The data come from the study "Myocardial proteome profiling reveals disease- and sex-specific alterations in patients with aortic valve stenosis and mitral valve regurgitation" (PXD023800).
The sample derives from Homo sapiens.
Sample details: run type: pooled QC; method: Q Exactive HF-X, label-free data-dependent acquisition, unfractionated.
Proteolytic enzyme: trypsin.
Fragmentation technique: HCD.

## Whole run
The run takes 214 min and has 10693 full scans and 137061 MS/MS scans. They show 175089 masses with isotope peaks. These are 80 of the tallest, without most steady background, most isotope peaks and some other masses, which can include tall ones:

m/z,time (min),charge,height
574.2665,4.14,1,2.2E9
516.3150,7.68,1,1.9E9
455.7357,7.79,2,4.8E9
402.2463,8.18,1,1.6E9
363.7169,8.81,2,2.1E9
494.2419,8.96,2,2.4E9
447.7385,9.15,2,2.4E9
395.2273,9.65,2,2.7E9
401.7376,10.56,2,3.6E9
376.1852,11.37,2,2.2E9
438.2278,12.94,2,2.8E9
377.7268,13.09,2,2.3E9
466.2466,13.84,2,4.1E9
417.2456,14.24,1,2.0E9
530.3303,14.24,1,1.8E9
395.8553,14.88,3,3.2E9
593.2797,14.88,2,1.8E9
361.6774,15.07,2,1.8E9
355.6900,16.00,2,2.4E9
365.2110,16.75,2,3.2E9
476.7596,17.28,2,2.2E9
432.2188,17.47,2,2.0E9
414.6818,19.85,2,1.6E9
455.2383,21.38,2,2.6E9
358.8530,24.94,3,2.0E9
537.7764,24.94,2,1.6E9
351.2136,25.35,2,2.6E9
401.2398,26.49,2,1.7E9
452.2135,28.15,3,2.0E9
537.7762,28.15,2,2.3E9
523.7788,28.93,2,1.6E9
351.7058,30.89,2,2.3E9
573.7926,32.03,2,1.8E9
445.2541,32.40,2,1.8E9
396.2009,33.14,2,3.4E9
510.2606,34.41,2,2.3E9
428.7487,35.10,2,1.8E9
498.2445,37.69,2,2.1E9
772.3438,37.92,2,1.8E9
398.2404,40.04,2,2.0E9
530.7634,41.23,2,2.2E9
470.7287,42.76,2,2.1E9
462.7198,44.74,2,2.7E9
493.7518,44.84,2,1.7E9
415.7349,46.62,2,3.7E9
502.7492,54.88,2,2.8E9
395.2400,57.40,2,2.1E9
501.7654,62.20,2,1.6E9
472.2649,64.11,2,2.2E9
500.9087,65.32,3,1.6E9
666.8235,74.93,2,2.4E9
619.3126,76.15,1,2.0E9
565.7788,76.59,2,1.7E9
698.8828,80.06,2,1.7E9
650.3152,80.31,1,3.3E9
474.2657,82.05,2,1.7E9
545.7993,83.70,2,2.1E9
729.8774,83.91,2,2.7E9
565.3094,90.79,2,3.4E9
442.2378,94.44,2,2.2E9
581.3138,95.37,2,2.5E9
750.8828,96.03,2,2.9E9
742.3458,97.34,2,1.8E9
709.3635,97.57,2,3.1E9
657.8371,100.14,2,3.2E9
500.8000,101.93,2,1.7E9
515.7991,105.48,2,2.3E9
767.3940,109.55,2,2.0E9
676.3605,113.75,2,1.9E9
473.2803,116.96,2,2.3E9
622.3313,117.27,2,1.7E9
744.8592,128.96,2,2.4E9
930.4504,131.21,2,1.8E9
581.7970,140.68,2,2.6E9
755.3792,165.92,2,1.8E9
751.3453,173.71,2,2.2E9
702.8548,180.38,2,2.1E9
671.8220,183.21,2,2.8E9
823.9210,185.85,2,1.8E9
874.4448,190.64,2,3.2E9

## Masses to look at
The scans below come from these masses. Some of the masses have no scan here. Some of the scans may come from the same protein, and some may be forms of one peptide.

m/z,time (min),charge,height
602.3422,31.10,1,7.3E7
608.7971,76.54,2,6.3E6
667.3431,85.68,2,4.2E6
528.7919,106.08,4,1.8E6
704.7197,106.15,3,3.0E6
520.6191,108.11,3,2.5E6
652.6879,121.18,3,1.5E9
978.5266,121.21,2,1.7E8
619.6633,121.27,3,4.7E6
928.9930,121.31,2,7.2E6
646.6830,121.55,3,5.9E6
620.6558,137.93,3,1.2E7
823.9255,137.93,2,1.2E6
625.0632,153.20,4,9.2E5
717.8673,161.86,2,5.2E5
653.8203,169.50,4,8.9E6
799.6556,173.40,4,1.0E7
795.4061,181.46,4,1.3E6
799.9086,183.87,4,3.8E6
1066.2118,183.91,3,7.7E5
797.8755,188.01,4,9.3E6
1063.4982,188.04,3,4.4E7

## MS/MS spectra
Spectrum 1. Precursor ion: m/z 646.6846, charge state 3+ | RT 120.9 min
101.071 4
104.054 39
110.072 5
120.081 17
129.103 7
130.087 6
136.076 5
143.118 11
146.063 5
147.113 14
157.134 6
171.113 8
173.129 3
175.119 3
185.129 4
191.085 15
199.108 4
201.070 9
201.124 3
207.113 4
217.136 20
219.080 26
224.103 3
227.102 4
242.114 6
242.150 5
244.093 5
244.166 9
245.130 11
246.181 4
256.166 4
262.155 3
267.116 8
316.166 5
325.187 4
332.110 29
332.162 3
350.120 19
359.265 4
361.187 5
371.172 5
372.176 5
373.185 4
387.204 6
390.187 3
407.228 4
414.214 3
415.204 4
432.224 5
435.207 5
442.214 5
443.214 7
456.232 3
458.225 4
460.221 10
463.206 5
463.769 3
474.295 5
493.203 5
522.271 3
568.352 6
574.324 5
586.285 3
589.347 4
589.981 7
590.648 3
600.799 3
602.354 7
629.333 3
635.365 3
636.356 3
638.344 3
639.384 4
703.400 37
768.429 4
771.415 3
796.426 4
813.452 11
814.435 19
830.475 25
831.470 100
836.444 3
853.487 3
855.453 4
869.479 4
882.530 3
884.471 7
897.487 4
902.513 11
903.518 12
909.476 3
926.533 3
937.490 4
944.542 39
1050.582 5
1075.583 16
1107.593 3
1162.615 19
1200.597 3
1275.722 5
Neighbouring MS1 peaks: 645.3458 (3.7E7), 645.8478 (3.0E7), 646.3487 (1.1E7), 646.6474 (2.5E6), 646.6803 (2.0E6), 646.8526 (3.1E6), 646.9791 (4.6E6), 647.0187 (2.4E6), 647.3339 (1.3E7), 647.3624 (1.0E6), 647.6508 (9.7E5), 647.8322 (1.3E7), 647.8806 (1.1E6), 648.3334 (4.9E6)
Top hit: VAPEEHPT(-18.01)LLTEAPLNPK
Probability correct: 30%
Identified fragments:
y1: 147.11
a2: 143.12
y2: 244.17
b2: 171.11
y1-H2O: 129.10
y16++: 884.47
y16+++: 589.98
y1-NH3: 130.09
y5: 568.35
immonium H: 110.07
y12: 1275.72
y6: 639.38
y7: 768.43
y8: 869.48
b6++: 332.16
y14++: 771.42

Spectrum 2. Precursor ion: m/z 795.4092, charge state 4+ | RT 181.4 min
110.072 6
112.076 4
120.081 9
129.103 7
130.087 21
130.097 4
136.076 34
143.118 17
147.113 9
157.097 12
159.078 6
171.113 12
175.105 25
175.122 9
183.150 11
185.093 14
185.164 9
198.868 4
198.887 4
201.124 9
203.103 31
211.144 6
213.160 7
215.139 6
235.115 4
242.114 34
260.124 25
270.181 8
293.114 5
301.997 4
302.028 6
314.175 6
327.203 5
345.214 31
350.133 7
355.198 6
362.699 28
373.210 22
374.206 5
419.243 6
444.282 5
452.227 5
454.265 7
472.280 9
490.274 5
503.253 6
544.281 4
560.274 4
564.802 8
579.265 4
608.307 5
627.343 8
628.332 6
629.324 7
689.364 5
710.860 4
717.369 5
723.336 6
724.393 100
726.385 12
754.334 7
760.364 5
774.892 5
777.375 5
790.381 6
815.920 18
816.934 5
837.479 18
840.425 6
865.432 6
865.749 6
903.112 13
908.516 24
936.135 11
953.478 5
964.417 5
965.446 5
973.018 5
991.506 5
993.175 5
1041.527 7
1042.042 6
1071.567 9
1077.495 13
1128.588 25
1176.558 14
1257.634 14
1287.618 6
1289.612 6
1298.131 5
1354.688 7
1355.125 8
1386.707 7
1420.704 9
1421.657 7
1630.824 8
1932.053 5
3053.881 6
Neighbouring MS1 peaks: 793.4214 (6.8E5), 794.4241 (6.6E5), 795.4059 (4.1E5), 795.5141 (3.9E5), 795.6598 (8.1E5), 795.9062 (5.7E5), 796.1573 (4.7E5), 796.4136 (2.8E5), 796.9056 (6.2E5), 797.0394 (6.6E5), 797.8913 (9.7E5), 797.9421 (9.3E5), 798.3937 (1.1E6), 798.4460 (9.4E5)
Top hit: TTGIVLD(-18.01)SGDGVTHNVPIYEGYALPHAIMR
Probability correct: 30%
Close rivals: TTGIVLDSGD(-18.01)GVTHNVPIYEGYALPHAIMR [30%]; TTGIVLDS(-18.01)GDGVTHNVPIYEGYALPHAIMR [15%]
Too few site-determining ions to place the modification firmly.
Identified fragments (first sequence):
y6: 724.39
b3-H2O: 242.11
immonium Y: 136.08
b2: 203.10
a4: 345.21
y6++: 362.70
a2: 175.11
b3: 260.12
y10: 1128.59
y8: 908.52
b4: 373.21
y7: 837.48
y14++: 815.92
int GI-CO: 143.12
b2-H2O: 185.09
y11: 1257.63
y25+++: 903.11
int GI: 171.11
int GV: 157.10
y26+++: 936.14
int PI-CO: 183.15
y12: 1420.70
y1: 175.12
int VT: 201.12
y9: 1071.57
int IV-CO: 185.16
b5: 472.28
int GIV: 270.18
y5: 627.34
y14: 1630.82
y10++: 564.80
int GV-CO: 129.10
b5-H2O: 454.27
y18++: 1041.53
int YEG: 350.13
int IV: 213.16
y11++: 629.32
int PI: 211.14
int PIYEGY: 723.34
immonium H: 110.07
int TG: 159.08
y3: 419.24
int PIYE: 503.25
b4-H2O: 355.20
y24+++: 865.43
y5++: 314.18
y4: 490.27
int YE: 293.11
a5: 444.28
int PIY: 374.21
b16++: 774.89
int VTHN: 452.23
y12++: 710.86
int PIYEG: 560.27
y14+++: 544.28

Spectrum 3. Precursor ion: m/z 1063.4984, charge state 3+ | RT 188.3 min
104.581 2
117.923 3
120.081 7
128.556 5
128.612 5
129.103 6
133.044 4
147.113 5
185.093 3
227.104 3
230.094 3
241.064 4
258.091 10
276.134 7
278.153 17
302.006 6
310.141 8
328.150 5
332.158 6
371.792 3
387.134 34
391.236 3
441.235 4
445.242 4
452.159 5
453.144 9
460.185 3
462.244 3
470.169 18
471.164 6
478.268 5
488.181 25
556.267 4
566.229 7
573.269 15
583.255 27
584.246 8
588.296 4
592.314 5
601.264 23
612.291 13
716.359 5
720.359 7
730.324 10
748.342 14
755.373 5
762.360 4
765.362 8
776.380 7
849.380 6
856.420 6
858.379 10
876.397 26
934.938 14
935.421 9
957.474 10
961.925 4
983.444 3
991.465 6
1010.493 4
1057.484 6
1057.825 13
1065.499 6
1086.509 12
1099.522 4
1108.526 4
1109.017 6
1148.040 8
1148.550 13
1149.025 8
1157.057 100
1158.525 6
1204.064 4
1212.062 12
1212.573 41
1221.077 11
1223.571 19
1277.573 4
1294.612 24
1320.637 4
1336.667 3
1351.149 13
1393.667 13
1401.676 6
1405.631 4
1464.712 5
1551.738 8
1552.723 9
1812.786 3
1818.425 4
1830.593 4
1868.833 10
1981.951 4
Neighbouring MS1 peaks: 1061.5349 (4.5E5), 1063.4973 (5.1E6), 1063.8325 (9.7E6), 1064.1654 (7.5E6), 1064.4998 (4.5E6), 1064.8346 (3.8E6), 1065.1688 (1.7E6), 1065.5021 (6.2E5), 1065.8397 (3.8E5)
Top hit: C(+57.02)PETLFQPSFIGMESAGIHETTYNSIMK
Probability correct: 99%
Identified fragments:
y21++: 1157.06
y22-NH3++: 1212.57
b3: 387.13
b5-H2O: 583.26
b7: 876.40
b4: 488.18
y23++: 1294.61
b5: 601.26
y10: 1223.57
b4-H2O: 470.17
y2: 278.15
a5: 573.27
y17++: 934.94
b6: 748.34
y24++: 1351.15
y10++: 612.29
y21-NH3++: 1148.55
y12: 1393.67
precursor-NH3+++: 1057.83
y9: 1086.51
y22-H2O++: 1212.06
y22++: 1221.08
y8: 957.47
b2: 258.09
y17: 1868.83
b7-H2O: 858.38
b6-H2O: 730.32
int PET-H2O: 310.14
y21-H2O++: 1148.04
y14: 1551.74
immonium F: 120.08
y14++: 776.38
int FQ: 276.13
int PSF: 332.16
y25++: 1401.68
y1-H2O: 129.10
y7: 856.42
b21-NH3++: 1158.53
y18++: 991.47
precursor-H2O+++: 1057.48
int PETLFQ: 716.36
y5: 592.31
y4: 478.27
y6: 755.37
int PET: 328.15
y13: 1464.71
y1: 147.11
b11: 1320.64
int PETL: 441.24
y20++: 1108.53
y20-H2O++: 1099.52
a1: 133.04
y18: 1981.95
int PSFI: 445.24
y11: 1336.67
int PS: 185.09
int PE: 227.10
y3: 391.24
a4: 460.19
a2: 230.09

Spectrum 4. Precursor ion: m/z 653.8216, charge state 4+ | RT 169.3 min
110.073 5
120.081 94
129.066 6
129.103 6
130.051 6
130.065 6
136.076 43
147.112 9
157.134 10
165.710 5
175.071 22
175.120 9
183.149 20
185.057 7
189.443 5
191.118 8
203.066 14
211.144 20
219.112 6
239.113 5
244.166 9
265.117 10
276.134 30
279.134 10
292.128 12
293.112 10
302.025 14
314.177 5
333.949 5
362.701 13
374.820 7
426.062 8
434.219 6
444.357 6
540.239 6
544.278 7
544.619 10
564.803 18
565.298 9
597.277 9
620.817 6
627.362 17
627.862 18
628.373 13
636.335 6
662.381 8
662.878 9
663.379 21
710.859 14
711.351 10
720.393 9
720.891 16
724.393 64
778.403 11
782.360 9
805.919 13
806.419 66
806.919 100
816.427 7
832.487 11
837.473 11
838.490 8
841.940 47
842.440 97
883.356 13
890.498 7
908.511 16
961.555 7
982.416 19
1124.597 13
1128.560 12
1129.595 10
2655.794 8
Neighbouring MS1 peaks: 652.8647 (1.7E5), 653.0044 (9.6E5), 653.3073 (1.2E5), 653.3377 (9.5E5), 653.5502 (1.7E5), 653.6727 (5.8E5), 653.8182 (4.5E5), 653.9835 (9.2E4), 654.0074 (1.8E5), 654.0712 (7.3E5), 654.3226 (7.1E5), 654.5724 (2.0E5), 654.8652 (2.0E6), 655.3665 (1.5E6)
Top hit: DSGDGVTHNVPIYEGYALPHAIMR
Probability correct: 90%
Identified fragments:
y14-H2O++: 806.92
y6: 724.39
immonium Y: 136.08
a2: 175.07
b10: 982.42
y10++: 564.80
y8: 908.51
y12++: 710.86
b2: 203.07
y6++: 362.70
b9: 883.36
int GYA: 292.13
y7: 837.47
y1: 175.12
b2-H2O: 185.06
y14+++: 544.28
y11-NH3++: 620.82
b11++: 540.24
immonium H: 110.07
y5++: 314.18

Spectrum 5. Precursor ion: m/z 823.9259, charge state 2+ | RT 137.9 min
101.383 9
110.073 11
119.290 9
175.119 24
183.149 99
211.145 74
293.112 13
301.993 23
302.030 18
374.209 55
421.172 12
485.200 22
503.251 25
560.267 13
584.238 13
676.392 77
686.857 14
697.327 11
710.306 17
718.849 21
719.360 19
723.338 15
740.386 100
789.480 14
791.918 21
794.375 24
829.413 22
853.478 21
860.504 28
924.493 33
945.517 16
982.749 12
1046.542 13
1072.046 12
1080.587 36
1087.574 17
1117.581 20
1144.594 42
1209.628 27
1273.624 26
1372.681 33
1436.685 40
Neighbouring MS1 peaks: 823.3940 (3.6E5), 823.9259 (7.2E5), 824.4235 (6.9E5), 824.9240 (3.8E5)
Top hit: PIYEGYALPHAIM(+15.99)R
Probability correct: 80%
Close rivals: PIYEGYALP(+15.99)HAIMR [15%]
Too few site-determining ions to place the modification firmly.
Identified fragments (first sequence):
y6: 740.39
a2: 183.15
y6-CH4SO: 676.39
b2: 211.15
b3: 374.21
y10: 1144.59
y12: 1436.69
y11: 1273.62
b4: 503.25
b7: 794.38
y1: 175.12
y12++: 718.85
y7: 853.48
y9: 1087.57
b6: 723.34
y7-CH4SO: 789.48
y12-CH4SO++: 686.86
int YE: 293.11
b5: 560.27
int EGYA: 421.17
immonium H: 110.07

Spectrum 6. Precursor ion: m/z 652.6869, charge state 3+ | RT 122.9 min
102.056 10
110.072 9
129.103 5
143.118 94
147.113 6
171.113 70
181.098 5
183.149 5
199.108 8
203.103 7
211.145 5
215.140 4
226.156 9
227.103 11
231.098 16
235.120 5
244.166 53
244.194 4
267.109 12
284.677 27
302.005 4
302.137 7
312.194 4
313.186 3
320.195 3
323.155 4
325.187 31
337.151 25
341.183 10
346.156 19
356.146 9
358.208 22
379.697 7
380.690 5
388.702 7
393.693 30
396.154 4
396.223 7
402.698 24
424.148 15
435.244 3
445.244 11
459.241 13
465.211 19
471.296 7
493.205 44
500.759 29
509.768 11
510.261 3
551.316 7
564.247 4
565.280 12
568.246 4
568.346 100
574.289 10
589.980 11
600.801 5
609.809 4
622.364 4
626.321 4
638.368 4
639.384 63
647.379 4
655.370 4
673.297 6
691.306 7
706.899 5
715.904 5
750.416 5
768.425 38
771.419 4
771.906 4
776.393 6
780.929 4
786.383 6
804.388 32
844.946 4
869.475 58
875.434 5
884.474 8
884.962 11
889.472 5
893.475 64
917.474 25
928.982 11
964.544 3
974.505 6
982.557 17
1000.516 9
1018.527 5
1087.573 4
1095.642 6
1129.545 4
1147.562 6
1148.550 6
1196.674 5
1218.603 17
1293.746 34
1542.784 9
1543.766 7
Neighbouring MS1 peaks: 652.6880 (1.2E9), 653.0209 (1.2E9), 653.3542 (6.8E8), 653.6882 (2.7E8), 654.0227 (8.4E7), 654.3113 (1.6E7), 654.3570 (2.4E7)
Top hit: VAPEEHPTLLTEAPLNPK
Probability correct: 99%
Identified fragments:
y5: 568.35
a2: 143.12
b2: 171.11
y16++: 893.48
y6: 639.38
y8: 869.48
y2: 244.17
int PEEH: 493.21
y7: 768.43
y12: 1293.75
int PLN: 325.19
y5++: 284.68
y3: 358.21
int EHPT: 465.21
y9: 982.56
int TE: 231.10
int EH: 267.11
int PE: 227.10
y16-NH3++: 884.96
immonium E: 102.06
y3-NH3: 341.18
immonium H: 110.07
int PEE: 356.15
y2-H2O: 226.16
int PT: 199.11
y16-H2O++: 884.47
int TE-CO: 203.10
y5-NH3: 551.32
int TEA: 302.14
int PEEHPT: 691.31
y4: 471.30
int APLN: 396.22
y10: 1095.64
y1: 147.11
b9: 974.51
int PL: 211.15
y1-H2O: 129.10
y13-H2O++: 706.90
y7-H2O: 750.42
int HP: 235.12
int PL-CO: 183.15
y13++: 715.90
int PT-H2O: 181.10
b7++: 380.69
y14-NH3++: 771.91
b6-H2O++: 323.16
y6-NH3: 622.36
b10: 1087.57
int EEH: 396.15
y12-H2O++: 638.37
int PTL: 312.19
int TL: 215.14
y12++: 647.38
y14-H2O++: 771.42
y15++: 844.95
int PTLLTE: 655.37
y6++: 320.20
y8++: 435.24
y9-H2O: 964.54

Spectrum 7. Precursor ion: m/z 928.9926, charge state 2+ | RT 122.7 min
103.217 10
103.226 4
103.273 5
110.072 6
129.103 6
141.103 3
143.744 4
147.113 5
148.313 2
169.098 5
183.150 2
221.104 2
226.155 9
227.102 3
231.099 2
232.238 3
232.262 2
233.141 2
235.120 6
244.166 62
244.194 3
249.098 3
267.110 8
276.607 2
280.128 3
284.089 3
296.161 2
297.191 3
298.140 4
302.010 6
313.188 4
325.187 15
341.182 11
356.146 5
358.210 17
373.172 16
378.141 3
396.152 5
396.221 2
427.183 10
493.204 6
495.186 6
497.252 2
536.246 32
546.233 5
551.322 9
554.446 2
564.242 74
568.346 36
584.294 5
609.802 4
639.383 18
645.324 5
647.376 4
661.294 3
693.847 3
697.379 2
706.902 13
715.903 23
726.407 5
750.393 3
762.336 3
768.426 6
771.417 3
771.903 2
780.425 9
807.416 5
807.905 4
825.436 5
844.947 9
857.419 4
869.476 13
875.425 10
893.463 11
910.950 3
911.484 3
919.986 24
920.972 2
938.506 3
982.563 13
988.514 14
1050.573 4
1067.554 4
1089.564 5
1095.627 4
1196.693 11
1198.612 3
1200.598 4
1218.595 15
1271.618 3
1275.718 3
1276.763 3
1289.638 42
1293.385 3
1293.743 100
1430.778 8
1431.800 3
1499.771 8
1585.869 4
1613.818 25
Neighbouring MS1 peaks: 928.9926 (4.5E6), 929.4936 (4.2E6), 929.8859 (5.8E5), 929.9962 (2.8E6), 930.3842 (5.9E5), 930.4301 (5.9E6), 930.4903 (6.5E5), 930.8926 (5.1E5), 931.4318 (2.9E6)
Compared with scan 6, the neutral mass is about 99.07 Da lighter. Recurring here: that scan's y8, y9, y10, y12, y12++, y13++, y15++ and y16++. Moved by the same mass: that scan's b9 to 875.43 (b8 here), b10 to 988.51 (b9 here).
Top hit: APEEHPTLLTEAPLNPK
Probability correct: 99%
Identified fragments:
y12: 1293.74
b5: 564.24
y2: 244.17
b12: 1289.64
y5: 568.35
a5: 536.25
b15: 1613.82
precursor-H2O++: 919.99
y13++: 715.90
y6: 639.38
y3: 358.21
b11: 1218.60
int PLN: 325.19
b9: 988.51
y8: 869.48
y13-H2O++: 706.90
y9: 982.56
y3-NH3: 341.18
y11: 1196.69
y16++: 893.46
b4: 427.18
b8: 875.43
y2-H2O: 226.16
y5-NH3: 551.32
y15++: 844.95
y14++: 780.43
b14: 1499.77
int EH: 267.11
int PEEH: 493.20
immonium H: 110.07
int HP: 235.12
y1-H2O: 129.10
y7: 768.43
int EEH: 396.15
int PEE: 356.15
y1: 147.11
b2: 169.10
b10: 1089.56
b15++: 807.42
b12++: 645.32
b5-H2O: 546.23
b3: 298.14
y12++: 647.38
y10: 1095.63
b11-H2O: 1200.60
b11++: 609.80
b8-H2O: 857.42
a2: 141.10
b12-H2O: 1271.62
y14-H2O++: 771.42
b3-H2O: 280.13
b13++: 693.85
int EH-H2O: 249.10
b14++: 750.39
b7: 762.34
int EEH-H2O: 378.14
b6: 661.29
int PE: 227.10
y12-H2O: 1275.72
y14-NH3++: 771.90
int TE: 231.10

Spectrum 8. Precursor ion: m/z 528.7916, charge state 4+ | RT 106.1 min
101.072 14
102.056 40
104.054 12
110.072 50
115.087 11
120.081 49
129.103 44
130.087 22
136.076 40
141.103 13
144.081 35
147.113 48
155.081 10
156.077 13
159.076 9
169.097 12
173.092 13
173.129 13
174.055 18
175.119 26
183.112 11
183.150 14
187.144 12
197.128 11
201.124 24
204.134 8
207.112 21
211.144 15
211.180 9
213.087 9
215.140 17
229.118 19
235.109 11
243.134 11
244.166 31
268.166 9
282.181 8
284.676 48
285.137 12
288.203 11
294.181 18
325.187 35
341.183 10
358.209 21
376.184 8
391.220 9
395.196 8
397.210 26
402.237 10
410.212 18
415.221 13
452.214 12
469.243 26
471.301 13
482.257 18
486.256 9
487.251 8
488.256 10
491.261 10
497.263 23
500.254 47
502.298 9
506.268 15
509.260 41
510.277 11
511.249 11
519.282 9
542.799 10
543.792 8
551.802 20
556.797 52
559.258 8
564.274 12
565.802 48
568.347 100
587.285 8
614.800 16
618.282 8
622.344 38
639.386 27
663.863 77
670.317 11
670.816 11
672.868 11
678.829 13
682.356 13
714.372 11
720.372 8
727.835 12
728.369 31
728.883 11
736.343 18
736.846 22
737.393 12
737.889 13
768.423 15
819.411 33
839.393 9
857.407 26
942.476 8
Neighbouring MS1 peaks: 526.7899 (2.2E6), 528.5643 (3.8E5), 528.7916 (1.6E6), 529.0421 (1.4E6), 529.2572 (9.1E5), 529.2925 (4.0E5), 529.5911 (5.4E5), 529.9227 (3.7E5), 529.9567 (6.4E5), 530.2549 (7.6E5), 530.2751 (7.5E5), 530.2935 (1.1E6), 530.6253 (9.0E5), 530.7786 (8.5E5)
Compared with scan 6, this peptide measures about 156.10 Da heavier. The peaks in common include that scan's y1, y2, y3, y5, y5++, y6 and y7.
Top hit: RVAPEEHPTLLTEAPLNPK
Probability correct: 99%
Identified fragments:
y5: 568.35
b12-H2O++: 663.86
b10-H2O++: 556.80
immonium H: 110.07
y5++: 284.68
b10++: 565.80
y1: 147.11
b9-H2O++: 500.25
y1-H2O: 129.10
b9++: 509.26
immonium E: 102.06
b11++: 622.34
int PLN: 325.19
b7: 819.41
y2: 244.17
y6: 639.39
int VAPE: 397.21
y1-NH3: 130.09
y3: 358.21
b7++: 410.21
int TL: 215.14
y7: 768.42
int PL: 211.14
int PL-CO: 183.15
int LTEA: 415.22
int AP-CO: 141.10
b6: 682.36
b13++ M+1: 737.89
b13++: 737.39
int TL-CO: 187.14
int AP: 169.10
int TL-H2O: 197.13
b13-NH3++: 728.88
b12++: 672.87
y3-NH3: 341.18
int VAP: 268.17
int APL: 282.18

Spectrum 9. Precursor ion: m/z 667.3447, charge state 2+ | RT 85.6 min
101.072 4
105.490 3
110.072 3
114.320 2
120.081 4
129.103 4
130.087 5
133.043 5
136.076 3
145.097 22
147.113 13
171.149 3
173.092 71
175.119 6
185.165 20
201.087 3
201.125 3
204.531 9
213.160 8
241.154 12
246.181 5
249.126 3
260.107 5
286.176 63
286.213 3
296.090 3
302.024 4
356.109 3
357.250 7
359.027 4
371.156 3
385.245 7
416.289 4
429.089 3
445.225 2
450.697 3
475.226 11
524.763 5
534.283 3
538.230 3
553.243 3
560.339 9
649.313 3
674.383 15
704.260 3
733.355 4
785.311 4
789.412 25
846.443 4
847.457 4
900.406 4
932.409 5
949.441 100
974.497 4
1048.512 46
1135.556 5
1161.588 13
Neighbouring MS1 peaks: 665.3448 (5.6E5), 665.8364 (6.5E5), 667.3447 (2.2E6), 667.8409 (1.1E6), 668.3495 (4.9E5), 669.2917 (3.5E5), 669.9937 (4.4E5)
Top hit: TALVC(+57.02)DNGSGLVK
Probability correct: 99%
Identified fragments:
y9: 949.44
b2: 173.09
b3: 286.18
y10: 1048.51
y8: 789.41
a2: 145.10
int LV-CO: 185.17
y7: 674.38
y11: 1161.59
y1: 147.11
y9++: 475.23
y6: 560.34
int LV: 213.16
b4: 385.25
a4: 357.25
y10++: 524.76
y9-NH3: 932.41
y2: 246.18
immonium C(cam): 133.04
int VC(+57.02): 260.11
y1-NH3: 130.09
y1-H2O: 129.10
y4: 416.29

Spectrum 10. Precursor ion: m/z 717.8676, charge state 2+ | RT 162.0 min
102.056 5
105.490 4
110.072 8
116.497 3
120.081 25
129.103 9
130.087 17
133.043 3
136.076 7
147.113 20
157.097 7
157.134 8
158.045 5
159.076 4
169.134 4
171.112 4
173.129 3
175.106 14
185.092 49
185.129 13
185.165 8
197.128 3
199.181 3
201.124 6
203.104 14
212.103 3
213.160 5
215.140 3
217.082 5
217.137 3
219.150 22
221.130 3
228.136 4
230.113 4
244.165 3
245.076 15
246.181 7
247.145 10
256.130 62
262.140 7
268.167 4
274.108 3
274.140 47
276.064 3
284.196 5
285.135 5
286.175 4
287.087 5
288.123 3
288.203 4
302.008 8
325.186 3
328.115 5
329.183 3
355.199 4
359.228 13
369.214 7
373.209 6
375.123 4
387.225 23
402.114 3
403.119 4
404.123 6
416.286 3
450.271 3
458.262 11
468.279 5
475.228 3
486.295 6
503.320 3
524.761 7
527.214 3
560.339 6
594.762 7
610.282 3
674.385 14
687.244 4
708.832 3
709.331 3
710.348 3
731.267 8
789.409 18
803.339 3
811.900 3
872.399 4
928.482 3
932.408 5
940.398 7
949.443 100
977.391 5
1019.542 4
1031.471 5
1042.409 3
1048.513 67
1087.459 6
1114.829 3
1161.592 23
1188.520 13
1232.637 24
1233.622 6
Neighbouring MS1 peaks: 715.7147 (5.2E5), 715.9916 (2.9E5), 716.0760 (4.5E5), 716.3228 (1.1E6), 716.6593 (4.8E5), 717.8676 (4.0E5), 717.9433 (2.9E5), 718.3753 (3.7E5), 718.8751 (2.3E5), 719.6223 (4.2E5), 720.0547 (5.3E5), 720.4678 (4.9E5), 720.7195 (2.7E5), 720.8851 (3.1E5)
Compared with scan 9, the neutral mass is about 101.05 Da heavier. Shared peaks include scan 9's y6, y7, y8, y9, y9++, y10, y10++ and y11. Shifted by that mass: that scan's b2 to 274.14 (b3 here), b3 to 387.23 (b4 here), b4 to 486.30 (b5 here).
Top hit: TTALVC(+57.02)DNGSGLVK
Probability correct: 99%
Identified fragments:
y9: 949.44
y10: 1048.51
b3-H2O: 256.13
b2-H2O: 185.09
b3: 274.14
y12: 1232.64
y11: 1161.59
b4: 387.23
y1: 147.11
y8: 789.41
y1-NH3: 130.09
b2: 203.10
a2: 175.11
y7: 674.39
int AL: 185.13
a4: 359.23
y1-H2O: 129.10
int LV-CO: 185.17
int AL-CO: 157.13
b4-H2O: 369.21
y10++: 524.76
y2: 246.18
y6: 560.34
b5: 486.30
b5-H2O: 468.28
int LV: 213.16
b9: 932.41
y10-NH3: 1031.47
int ALV: 284.20
int GL: 171.11
int TAL: 286.18
int TAL-H2O: 268.17
y9++: 475.23
y4: 416.29
y7-NH3++: 329.18
immonium C(cam): 133.04
int C(+57.02)D: 276.06
y5: 503.32

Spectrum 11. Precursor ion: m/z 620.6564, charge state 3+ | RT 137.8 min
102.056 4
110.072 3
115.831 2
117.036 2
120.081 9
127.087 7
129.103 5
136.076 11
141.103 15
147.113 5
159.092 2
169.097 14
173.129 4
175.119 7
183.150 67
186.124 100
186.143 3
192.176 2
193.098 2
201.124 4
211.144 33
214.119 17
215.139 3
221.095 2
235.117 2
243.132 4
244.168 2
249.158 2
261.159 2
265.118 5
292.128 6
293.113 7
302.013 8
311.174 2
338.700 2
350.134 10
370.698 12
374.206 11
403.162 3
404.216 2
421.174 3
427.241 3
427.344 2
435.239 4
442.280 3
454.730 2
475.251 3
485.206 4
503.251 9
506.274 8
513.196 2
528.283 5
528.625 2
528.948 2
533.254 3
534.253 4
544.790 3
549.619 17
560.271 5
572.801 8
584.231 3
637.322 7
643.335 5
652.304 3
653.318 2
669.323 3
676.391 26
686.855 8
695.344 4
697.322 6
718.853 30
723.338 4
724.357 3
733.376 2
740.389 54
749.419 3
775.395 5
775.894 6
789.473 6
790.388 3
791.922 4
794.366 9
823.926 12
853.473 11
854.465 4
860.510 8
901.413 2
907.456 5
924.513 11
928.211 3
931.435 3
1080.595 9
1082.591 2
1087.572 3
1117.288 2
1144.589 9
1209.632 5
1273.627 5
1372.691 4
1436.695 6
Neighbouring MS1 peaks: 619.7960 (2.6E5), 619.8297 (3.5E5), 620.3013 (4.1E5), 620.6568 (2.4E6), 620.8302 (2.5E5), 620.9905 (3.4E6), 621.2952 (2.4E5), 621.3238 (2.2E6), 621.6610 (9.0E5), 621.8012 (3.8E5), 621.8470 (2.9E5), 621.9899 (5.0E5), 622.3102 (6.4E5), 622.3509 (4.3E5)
Top hit: NVPIYEGYALPHAIM(+15.99)R
Probability correct: 99%
Identified fragments:
a2: 186.12
int PI-CO: 183.15
y6: 740.39
int PI: 211.14
y12++: 718.85
y6-CH4SO: 676.39
b2: 214.12
y14+++: 549.62
y6++: 370.70
y14++: 823.93
y8: 924.51
immonium Y: 136.08
y7: 853.47
int PIY: 374.21
int YEG: 350.13
y10: 1144.59
int PIYE: 503.25
y10-CH4SO: 1080.60
y8-CH4SO: 860.51
y10++: 572.80
y12-CH4SO++: 686.86
y4: 506.27
y11++: 637.32
y1: 175.12
int YE: 293.11
y7-CH4SO: 789.47
int GYA: 292.13
y12: 1436.70
y13++ M+1: 775.89
int YE-CO: 265.12
y13++: 775.40
y5: 643.34
y11: 1273.63
int PIYEG: 560.27
y11-CH4SO: 1209.63
y14-CH4SO++: 791.92
int PIYEGY: 723.34
immonium E: 102.06
y3: 435.24
y9: 1087.57
immonium H: 110.07
y4-CH4SO: 442.28
y7++: 427.24
int EGYA: 421.17
y6-CH4SO++: 338.70
int YEGY: 513.20
b3: 311.17
int PH: 235.12

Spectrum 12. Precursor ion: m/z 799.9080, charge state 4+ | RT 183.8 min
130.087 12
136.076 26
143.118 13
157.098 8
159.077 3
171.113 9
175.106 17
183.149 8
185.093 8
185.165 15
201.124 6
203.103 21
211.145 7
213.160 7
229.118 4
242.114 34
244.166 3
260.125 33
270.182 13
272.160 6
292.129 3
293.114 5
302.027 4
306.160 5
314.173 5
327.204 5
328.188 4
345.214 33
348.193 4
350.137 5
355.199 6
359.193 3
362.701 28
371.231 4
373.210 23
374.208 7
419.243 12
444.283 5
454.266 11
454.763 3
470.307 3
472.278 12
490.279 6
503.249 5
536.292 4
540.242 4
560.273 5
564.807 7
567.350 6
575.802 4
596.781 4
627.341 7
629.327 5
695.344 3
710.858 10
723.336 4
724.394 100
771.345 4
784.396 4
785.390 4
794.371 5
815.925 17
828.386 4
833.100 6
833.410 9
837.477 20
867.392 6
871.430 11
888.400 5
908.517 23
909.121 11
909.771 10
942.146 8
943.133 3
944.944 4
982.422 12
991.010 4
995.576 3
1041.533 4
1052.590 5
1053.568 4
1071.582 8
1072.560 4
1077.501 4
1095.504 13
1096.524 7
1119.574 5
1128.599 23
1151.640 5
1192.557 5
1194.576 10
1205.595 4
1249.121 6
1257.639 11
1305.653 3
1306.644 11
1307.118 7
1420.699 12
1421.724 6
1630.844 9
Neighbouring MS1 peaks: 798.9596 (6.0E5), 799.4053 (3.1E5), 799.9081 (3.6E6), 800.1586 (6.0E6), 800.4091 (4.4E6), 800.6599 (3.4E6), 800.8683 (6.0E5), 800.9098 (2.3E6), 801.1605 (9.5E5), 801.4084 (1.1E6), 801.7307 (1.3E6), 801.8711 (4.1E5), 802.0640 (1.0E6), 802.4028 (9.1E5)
Against scan 4, this peptide measures about 584.35 Da heavier. The peaks in common include that scan's y5++, y6, y6++, y7, y8, y10++ and y12++.
Top hit: TTGIVLDSGDGVTHNVPIYEGYALPHAIMR
Probability correct: 99%
Identified fragments:
y6: 724.39
b3-H2O: 242.11
a4: 345.21
b3: 260.13
y6++: 362.70
immonium Y: 136.08
y8: 908.52
y10: 1128.60
b4: 373.21
b2: 203.10
y7: 837.48
y14++: 815.93
a2: 175.11
int IV-CO: 185.17
int GIV: 270.18
int GI-CO: 143.12
b5: 472.28
y3: 419.24
y12: 1420.70
y24+++: 871.43
b5-H2O: 454.27
y25+++: 909.12
y24++: 1306.64
y11: 1257.64
y12++: 710.86
int GI: 171.11
y14: 1630.84
y26+++: 942.15
b2-H2O: 185.09
y9: 1071.58
int GV: 157.10
int PI-CO: 183.15
int IV: 213.16
int PI: 211.15
y5: 627.34
int PIY: 374.21
y10++: 564.81
y4: 490.28
int TGI: 272.16
b6-H2O: 567.35
b4-H2O: 355.20
int VT: 201.12
y23++: 1249.12
int YEG: 350.14
a5: 444.28
y5++: 314.17
int YE: 293.11
int PIYE: 503.25
int PIYEG: 560.27
y11++: 629.33
y20++: 1119.57
y2: 306.16
int PIYEGY: 723.34
int YAL: 348.19
y18++: 1041.53
y22++: 1205.60
y9++: 536.29
int VLD: 328.19
int LD: 229.12
int TGIV: 371.23
y17++: 991.01
int TG: 159.08
y8++: 454.76
int GYA: 292.13

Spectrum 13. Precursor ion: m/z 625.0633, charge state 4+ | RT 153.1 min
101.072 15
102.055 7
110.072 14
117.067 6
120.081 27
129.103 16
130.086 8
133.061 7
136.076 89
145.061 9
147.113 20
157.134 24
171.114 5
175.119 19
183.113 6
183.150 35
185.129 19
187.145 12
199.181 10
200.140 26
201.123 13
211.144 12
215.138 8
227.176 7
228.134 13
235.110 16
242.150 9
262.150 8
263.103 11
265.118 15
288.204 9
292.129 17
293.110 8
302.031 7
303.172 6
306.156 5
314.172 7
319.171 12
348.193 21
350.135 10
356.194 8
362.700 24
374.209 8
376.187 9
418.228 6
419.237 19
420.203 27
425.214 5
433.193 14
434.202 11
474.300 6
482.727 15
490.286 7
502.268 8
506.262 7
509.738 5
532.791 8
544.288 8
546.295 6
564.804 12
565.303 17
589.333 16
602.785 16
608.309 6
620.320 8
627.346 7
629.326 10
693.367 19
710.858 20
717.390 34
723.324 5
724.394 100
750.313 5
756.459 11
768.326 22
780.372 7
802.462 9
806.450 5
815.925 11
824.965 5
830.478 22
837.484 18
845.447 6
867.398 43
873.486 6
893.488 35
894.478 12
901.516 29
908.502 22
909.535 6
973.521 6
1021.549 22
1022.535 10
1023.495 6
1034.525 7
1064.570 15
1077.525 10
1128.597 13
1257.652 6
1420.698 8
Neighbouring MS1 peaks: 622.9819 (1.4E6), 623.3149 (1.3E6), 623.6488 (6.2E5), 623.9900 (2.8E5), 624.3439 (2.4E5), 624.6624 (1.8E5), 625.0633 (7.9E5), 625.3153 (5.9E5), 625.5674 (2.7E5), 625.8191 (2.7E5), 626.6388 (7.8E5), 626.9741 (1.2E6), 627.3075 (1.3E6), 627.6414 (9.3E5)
Compared with scan 4, this peptide measures about 115.03 Da lighter. Recurring here: that scan's y5++, y6, y6++, y7, y8, y10++, y12++ and y14+++. Moved by the same mass, divided by the ion's charge: that scan's b9 to 768.33 (b8 here), b10 to 867.40 (b9 here), b11++ to 482.73 (b10++ here).
Top hit: SGDGVTHNVPIYEGYALPHAIMR
Probability correct: 99%
Identified fragments:
y6: 724.39
immonium Y: 136.08
b9: 867.40
y6++: 362.70
b8: 768.33
y8: 908.50
int YAL: 348.19
y12++: 710.86
y3: 419.24
y1: 175.12
y7: 837.48
int GYA: 292.13
y10++ M+1: 565.30
b10++: 482.73
immonium H: 110.07
y10: 1128.60
y10++: 564.80
b9++: 434.20
y14++: 815.93
y11++: 629.33
b11: 1077.53
int YEG: 350.14
b2: 145.06
y14+++: 544.29
int PIY: 374.21
y12: 1420.70
y11-H2O++: 620.32
y5++: 314.17
y5: 627.35
immonium E: 102.06
y4: 490.29
y11: 1257.65
a2: 117.07
y2: 306.16
b8-H2O: 750.31

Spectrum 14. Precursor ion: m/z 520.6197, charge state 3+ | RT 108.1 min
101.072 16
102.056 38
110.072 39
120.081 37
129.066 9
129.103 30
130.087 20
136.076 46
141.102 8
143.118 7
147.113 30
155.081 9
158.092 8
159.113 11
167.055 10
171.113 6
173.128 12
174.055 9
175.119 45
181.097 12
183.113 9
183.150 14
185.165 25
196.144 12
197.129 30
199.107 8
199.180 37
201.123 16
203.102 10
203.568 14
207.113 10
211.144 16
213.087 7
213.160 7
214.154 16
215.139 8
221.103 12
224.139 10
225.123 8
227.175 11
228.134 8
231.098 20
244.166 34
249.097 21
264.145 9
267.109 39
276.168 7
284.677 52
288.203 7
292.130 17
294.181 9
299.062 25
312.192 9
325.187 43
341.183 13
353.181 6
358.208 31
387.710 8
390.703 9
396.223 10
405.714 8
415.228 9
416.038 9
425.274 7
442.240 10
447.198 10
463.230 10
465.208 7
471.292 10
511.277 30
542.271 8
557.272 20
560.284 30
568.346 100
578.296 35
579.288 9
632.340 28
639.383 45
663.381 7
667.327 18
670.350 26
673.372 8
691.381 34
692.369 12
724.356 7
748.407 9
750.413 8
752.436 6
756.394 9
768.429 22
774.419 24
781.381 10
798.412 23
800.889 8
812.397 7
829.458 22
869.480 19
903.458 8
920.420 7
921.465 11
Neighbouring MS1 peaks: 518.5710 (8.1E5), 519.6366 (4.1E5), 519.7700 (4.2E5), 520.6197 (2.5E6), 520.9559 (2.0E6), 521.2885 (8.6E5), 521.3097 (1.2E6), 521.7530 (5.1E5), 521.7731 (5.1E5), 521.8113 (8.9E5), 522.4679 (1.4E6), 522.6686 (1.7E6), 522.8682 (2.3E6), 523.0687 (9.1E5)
Compared with scan 7, this peptide measures about 297.13 Da lighter. Recurring here: scan 7's y1, y2, y3, y5, y6, y7 and y8. Shifted by that mass: scan 7's b5 to 267.11 (b2 here), b7 to 465.21 (b4 here), b8 to 578.30 (b5 here), b9 to 691.38 (b6 here), b11 to 921.47 (b8 here).
Top hit: EHPTLLTEAPLNPK
Probability correct: 99%
Identified fragments:
y5: 568.35
y5++: 284.68
y6: 639.38
int PLN: 325.19
b2: 267.11
immonium H: 110.07
a1: 102.06
int LL-CO: 199.18
b5: 578.30
y2: 244.17
b6: 691.38
y3: 358.21
b5-H2O: 560.28
y1: 147.11
y1-H2O: 129.10
int TL-H2O: 197.13
b7-H2O: 774.42
y7: 768.43
b2-H2O: 249.10
y1-NH3: 130.09
int TE: 231.10
y8: 869.48
int PL: 211.14
int PL-CO: 183.15
y3-NH3: 341.18
int PT-H2O: 181.10
b8: 921.47
int LL: 227.18
int APLN: 396.22
y4: 471.29
int TE-CO: 203.10
b4-H2O: 447.20
int PTL-H2O: 294.18
int PTL: 312.19
b8-H2O: 903.46
y7-H2O: 750.41
b6-H2O: 673.37
b7-H2O++: 387.71
int PT: 199.11
int LN: 228.13
int TL: 215.14
y5-NH3++: 276.17
b4: 465.21
a6: 663.38
int TE-H2O: 213.09
int PTLL: 425.27
int PT-CO: 171.11

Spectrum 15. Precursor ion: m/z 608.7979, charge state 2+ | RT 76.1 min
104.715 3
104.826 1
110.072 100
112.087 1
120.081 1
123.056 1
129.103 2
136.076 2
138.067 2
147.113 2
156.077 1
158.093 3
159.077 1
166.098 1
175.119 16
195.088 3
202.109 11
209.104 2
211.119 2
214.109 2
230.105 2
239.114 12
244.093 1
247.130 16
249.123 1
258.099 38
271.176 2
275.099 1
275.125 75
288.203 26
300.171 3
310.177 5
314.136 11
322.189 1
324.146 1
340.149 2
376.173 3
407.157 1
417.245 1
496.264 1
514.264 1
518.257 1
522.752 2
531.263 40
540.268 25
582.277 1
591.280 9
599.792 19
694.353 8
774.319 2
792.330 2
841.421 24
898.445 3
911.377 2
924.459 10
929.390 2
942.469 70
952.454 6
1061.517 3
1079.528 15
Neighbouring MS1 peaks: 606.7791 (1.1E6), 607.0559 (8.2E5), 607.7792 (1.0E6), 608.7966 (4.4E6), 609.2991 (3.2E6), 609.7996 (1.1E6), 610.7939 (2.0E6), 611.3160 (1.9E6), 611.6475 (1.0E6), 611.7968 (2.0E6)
Top hit: HHTFYNELR
Probability correct: 99%
Identified fragments:
immonium H: 110.07
b2: 275.13
y7: 942.47
y8-H2O++: 531.26
y2: 288.20
y8++: 540.27
y6: 841.42
precursor-H2O++: 599.79
y1: 175.12
a2: 247.13
y8: 1079.53
int HT: 239.11
y7-H2O: 924.46
y5: 694.35
y8-H2O: 1061.52
y1-NH3: 158.09
b3: 376.17
y2-NH3: 271.18
b7: 929.39
immonium Y: 136.08
int HT-CO: 211.12
b7-H2O: 911.38
y4-NH3: 514.26
immonium F: 120.08
int NE: 244.09
int TF: 249.12
y3: 417.25
immonium R-NH3: 112.09
int YNE: 407.16

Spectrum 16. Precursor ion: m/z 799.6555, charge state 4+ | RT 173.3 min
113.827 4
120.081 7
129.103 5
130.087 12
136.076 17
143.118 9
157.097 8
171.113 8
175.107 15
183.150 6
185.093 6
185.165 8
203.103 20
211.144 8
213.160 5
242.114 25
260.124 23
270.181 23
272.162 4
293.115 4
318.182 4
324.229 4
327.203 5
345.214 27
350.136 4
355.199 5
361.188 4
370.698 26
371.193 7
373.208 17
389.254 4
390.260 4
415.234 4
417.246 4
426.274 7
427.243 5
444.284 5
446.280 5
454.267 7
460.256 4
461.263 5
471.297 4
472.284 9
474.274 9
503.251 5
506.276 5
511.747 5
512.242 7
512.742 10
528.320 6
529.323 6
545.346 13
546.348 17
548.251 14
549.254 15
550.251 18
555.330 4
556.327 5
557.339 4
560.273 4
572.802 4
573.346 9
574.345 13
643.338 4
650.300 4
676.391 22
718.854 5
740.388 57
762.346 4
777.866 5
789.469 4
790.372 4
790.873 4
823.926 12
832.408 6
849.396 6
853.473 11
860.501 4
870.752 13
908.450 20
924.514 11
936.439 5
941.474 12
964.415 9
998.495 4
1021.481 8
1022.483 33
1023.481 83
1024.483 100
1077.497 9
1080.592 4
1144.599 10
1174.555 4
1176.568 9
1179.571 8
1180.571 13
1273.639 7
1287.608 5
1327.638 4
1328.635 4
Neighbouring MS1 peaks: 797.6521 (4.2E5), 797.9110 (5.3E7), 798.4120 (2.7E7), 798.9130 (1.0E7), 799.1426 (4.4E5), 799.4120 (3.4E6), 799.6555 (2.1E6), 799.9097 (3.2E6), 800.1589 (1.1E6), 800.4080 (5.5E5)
Top hit: TTGIVLDSGDGVTHN(-17.03)VPIYEGYALPHAIM(+15.99)R
Probability correct: 35%
Identified fragments:
y6: 740.39
a4: 345.21
y6++: 370.70
b3-H2O: 242.11
b3: 260.12
int GIV: 270.18
y6-CH4SO: 676.39
b2: 203.10
immonium Y: 136.08
b4: 373.21
a2: 175.11
y14++: 823.93
y7: 853.47
y8: 924.51
y10: 1144.60
y21++: 1176.57
y11: 1273.64
b5-H2O: 454.27
b2-H2O: 185.09
y4: 506.28
b4-H2O: 355.20
y12++: 718.85
int PIYE: 503.25
y7++: 427.24
y7-CH4SO: 789.47
int YEG: 350.14
y10++: 572.80
y5: 643.34
y10-CH4SO: 1080.59
int PIYEG: 560.27
int TGI: 272.16
y28+++: 998.50

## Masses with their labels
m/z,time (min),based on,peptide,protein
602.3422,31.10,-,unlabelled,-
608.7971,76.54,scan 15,HHTFYNELR,ACTC1 (or a close relative)
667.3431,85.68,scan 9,TALVC(+57.02)DNGSGLVK,ACTC1 (or a close relative)
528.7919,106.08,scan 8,RVAPEEHPTLLTEAPLNPK,ACTC1 (or a close relative)
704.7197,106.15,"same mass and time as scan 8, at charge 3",RVAPEEHPTLLTEAPLNPK,ACTC1 (or a close relative)
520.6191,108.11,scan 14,EHPTLLTEAPLNPK,ACTC1 (or a close relative)
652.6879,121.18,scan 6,VAPEEHPTLLTEAPLNPK,ACTC1 (or a close relative)
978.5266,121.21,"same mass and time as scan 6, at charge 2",VAPEEHPTLLTEAPLNPK,ACTC1 (or a close relative)
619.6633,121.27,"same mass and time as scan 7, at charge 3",APEEHPTLLTEAPLNPK,ACTC1 (or a close relative)
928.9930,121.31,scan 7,APEEHPTLLTEAPLNPK,ACTC1 (or a close relative)
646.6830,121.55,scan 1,VAPEEHPT(-18.01)LLTEAPLNPK (only a guess),"ACTC1 (or a close relative), if the peptide is right"
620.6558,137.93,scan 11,NVPIYEGYALPHAIM(+15.99)R,ACTC1 (or a close relative)
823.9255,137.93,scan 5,PIYEGYALPHAIM(+15.99)R (site uncertain),ACTC1 (or a close relative)
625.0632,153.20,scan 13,SGDGVTHNVPIYEGYALPHAIMR,ACTC1 (or a close relative)
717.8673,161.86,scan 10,TTALVC(+57.02)DNGSGLVK,ACTC1 (or a close relative)
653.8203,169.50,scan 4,DSGDGVTHNVPIYEGYALPHAIMR,ACTC1 (or a close relative)
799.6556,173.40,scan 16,TTGIVLDSGDGVTHN(-17.03)VPIYEGYALPHAIM(+15.99)R (only a guess),"ACTC1 (or a close relative), if the peptide is right"
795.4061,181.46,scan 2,TTGIVLD(-18.01)SGDGVTHNVPIYEGYALPHAIMR (site uncertain),ACTC1 (or a close relative)
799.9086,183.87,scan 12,TTGIVLDSGDGVTHNVPIYEGYALPHAIMR,ACTC1 (or a close relative)
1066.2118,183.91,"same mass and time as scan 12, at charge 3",TTGIVLDSGDGVTHNVPIYEGYALPHAIMR,ACTC1 (or a close relative)
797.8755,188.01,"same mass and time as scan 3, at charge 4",C(+57.02)PETLFQPSFIGMESAGIHETTYNSIMK,ACTC1 (or a close relative)
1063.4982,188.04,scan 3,C(+57.02)PETLFQPSFIGMESAGIHETTYNSIMK,ACTC1 (or a close relative)

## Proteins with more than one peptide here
- Scans 2, 3, 4, 5, 6, 7, 8, 9, 10, 11, 12, 13, 14 and 15: 13 peptides of Actin, alpha cardiac muscle 1 (ACTC1, P68032). These scans cover residues 7-20, 89-115, 150-179 and 259-286 of its 377 residues. Each could also come from a close relative. Scans 1 and 16 may belong here too.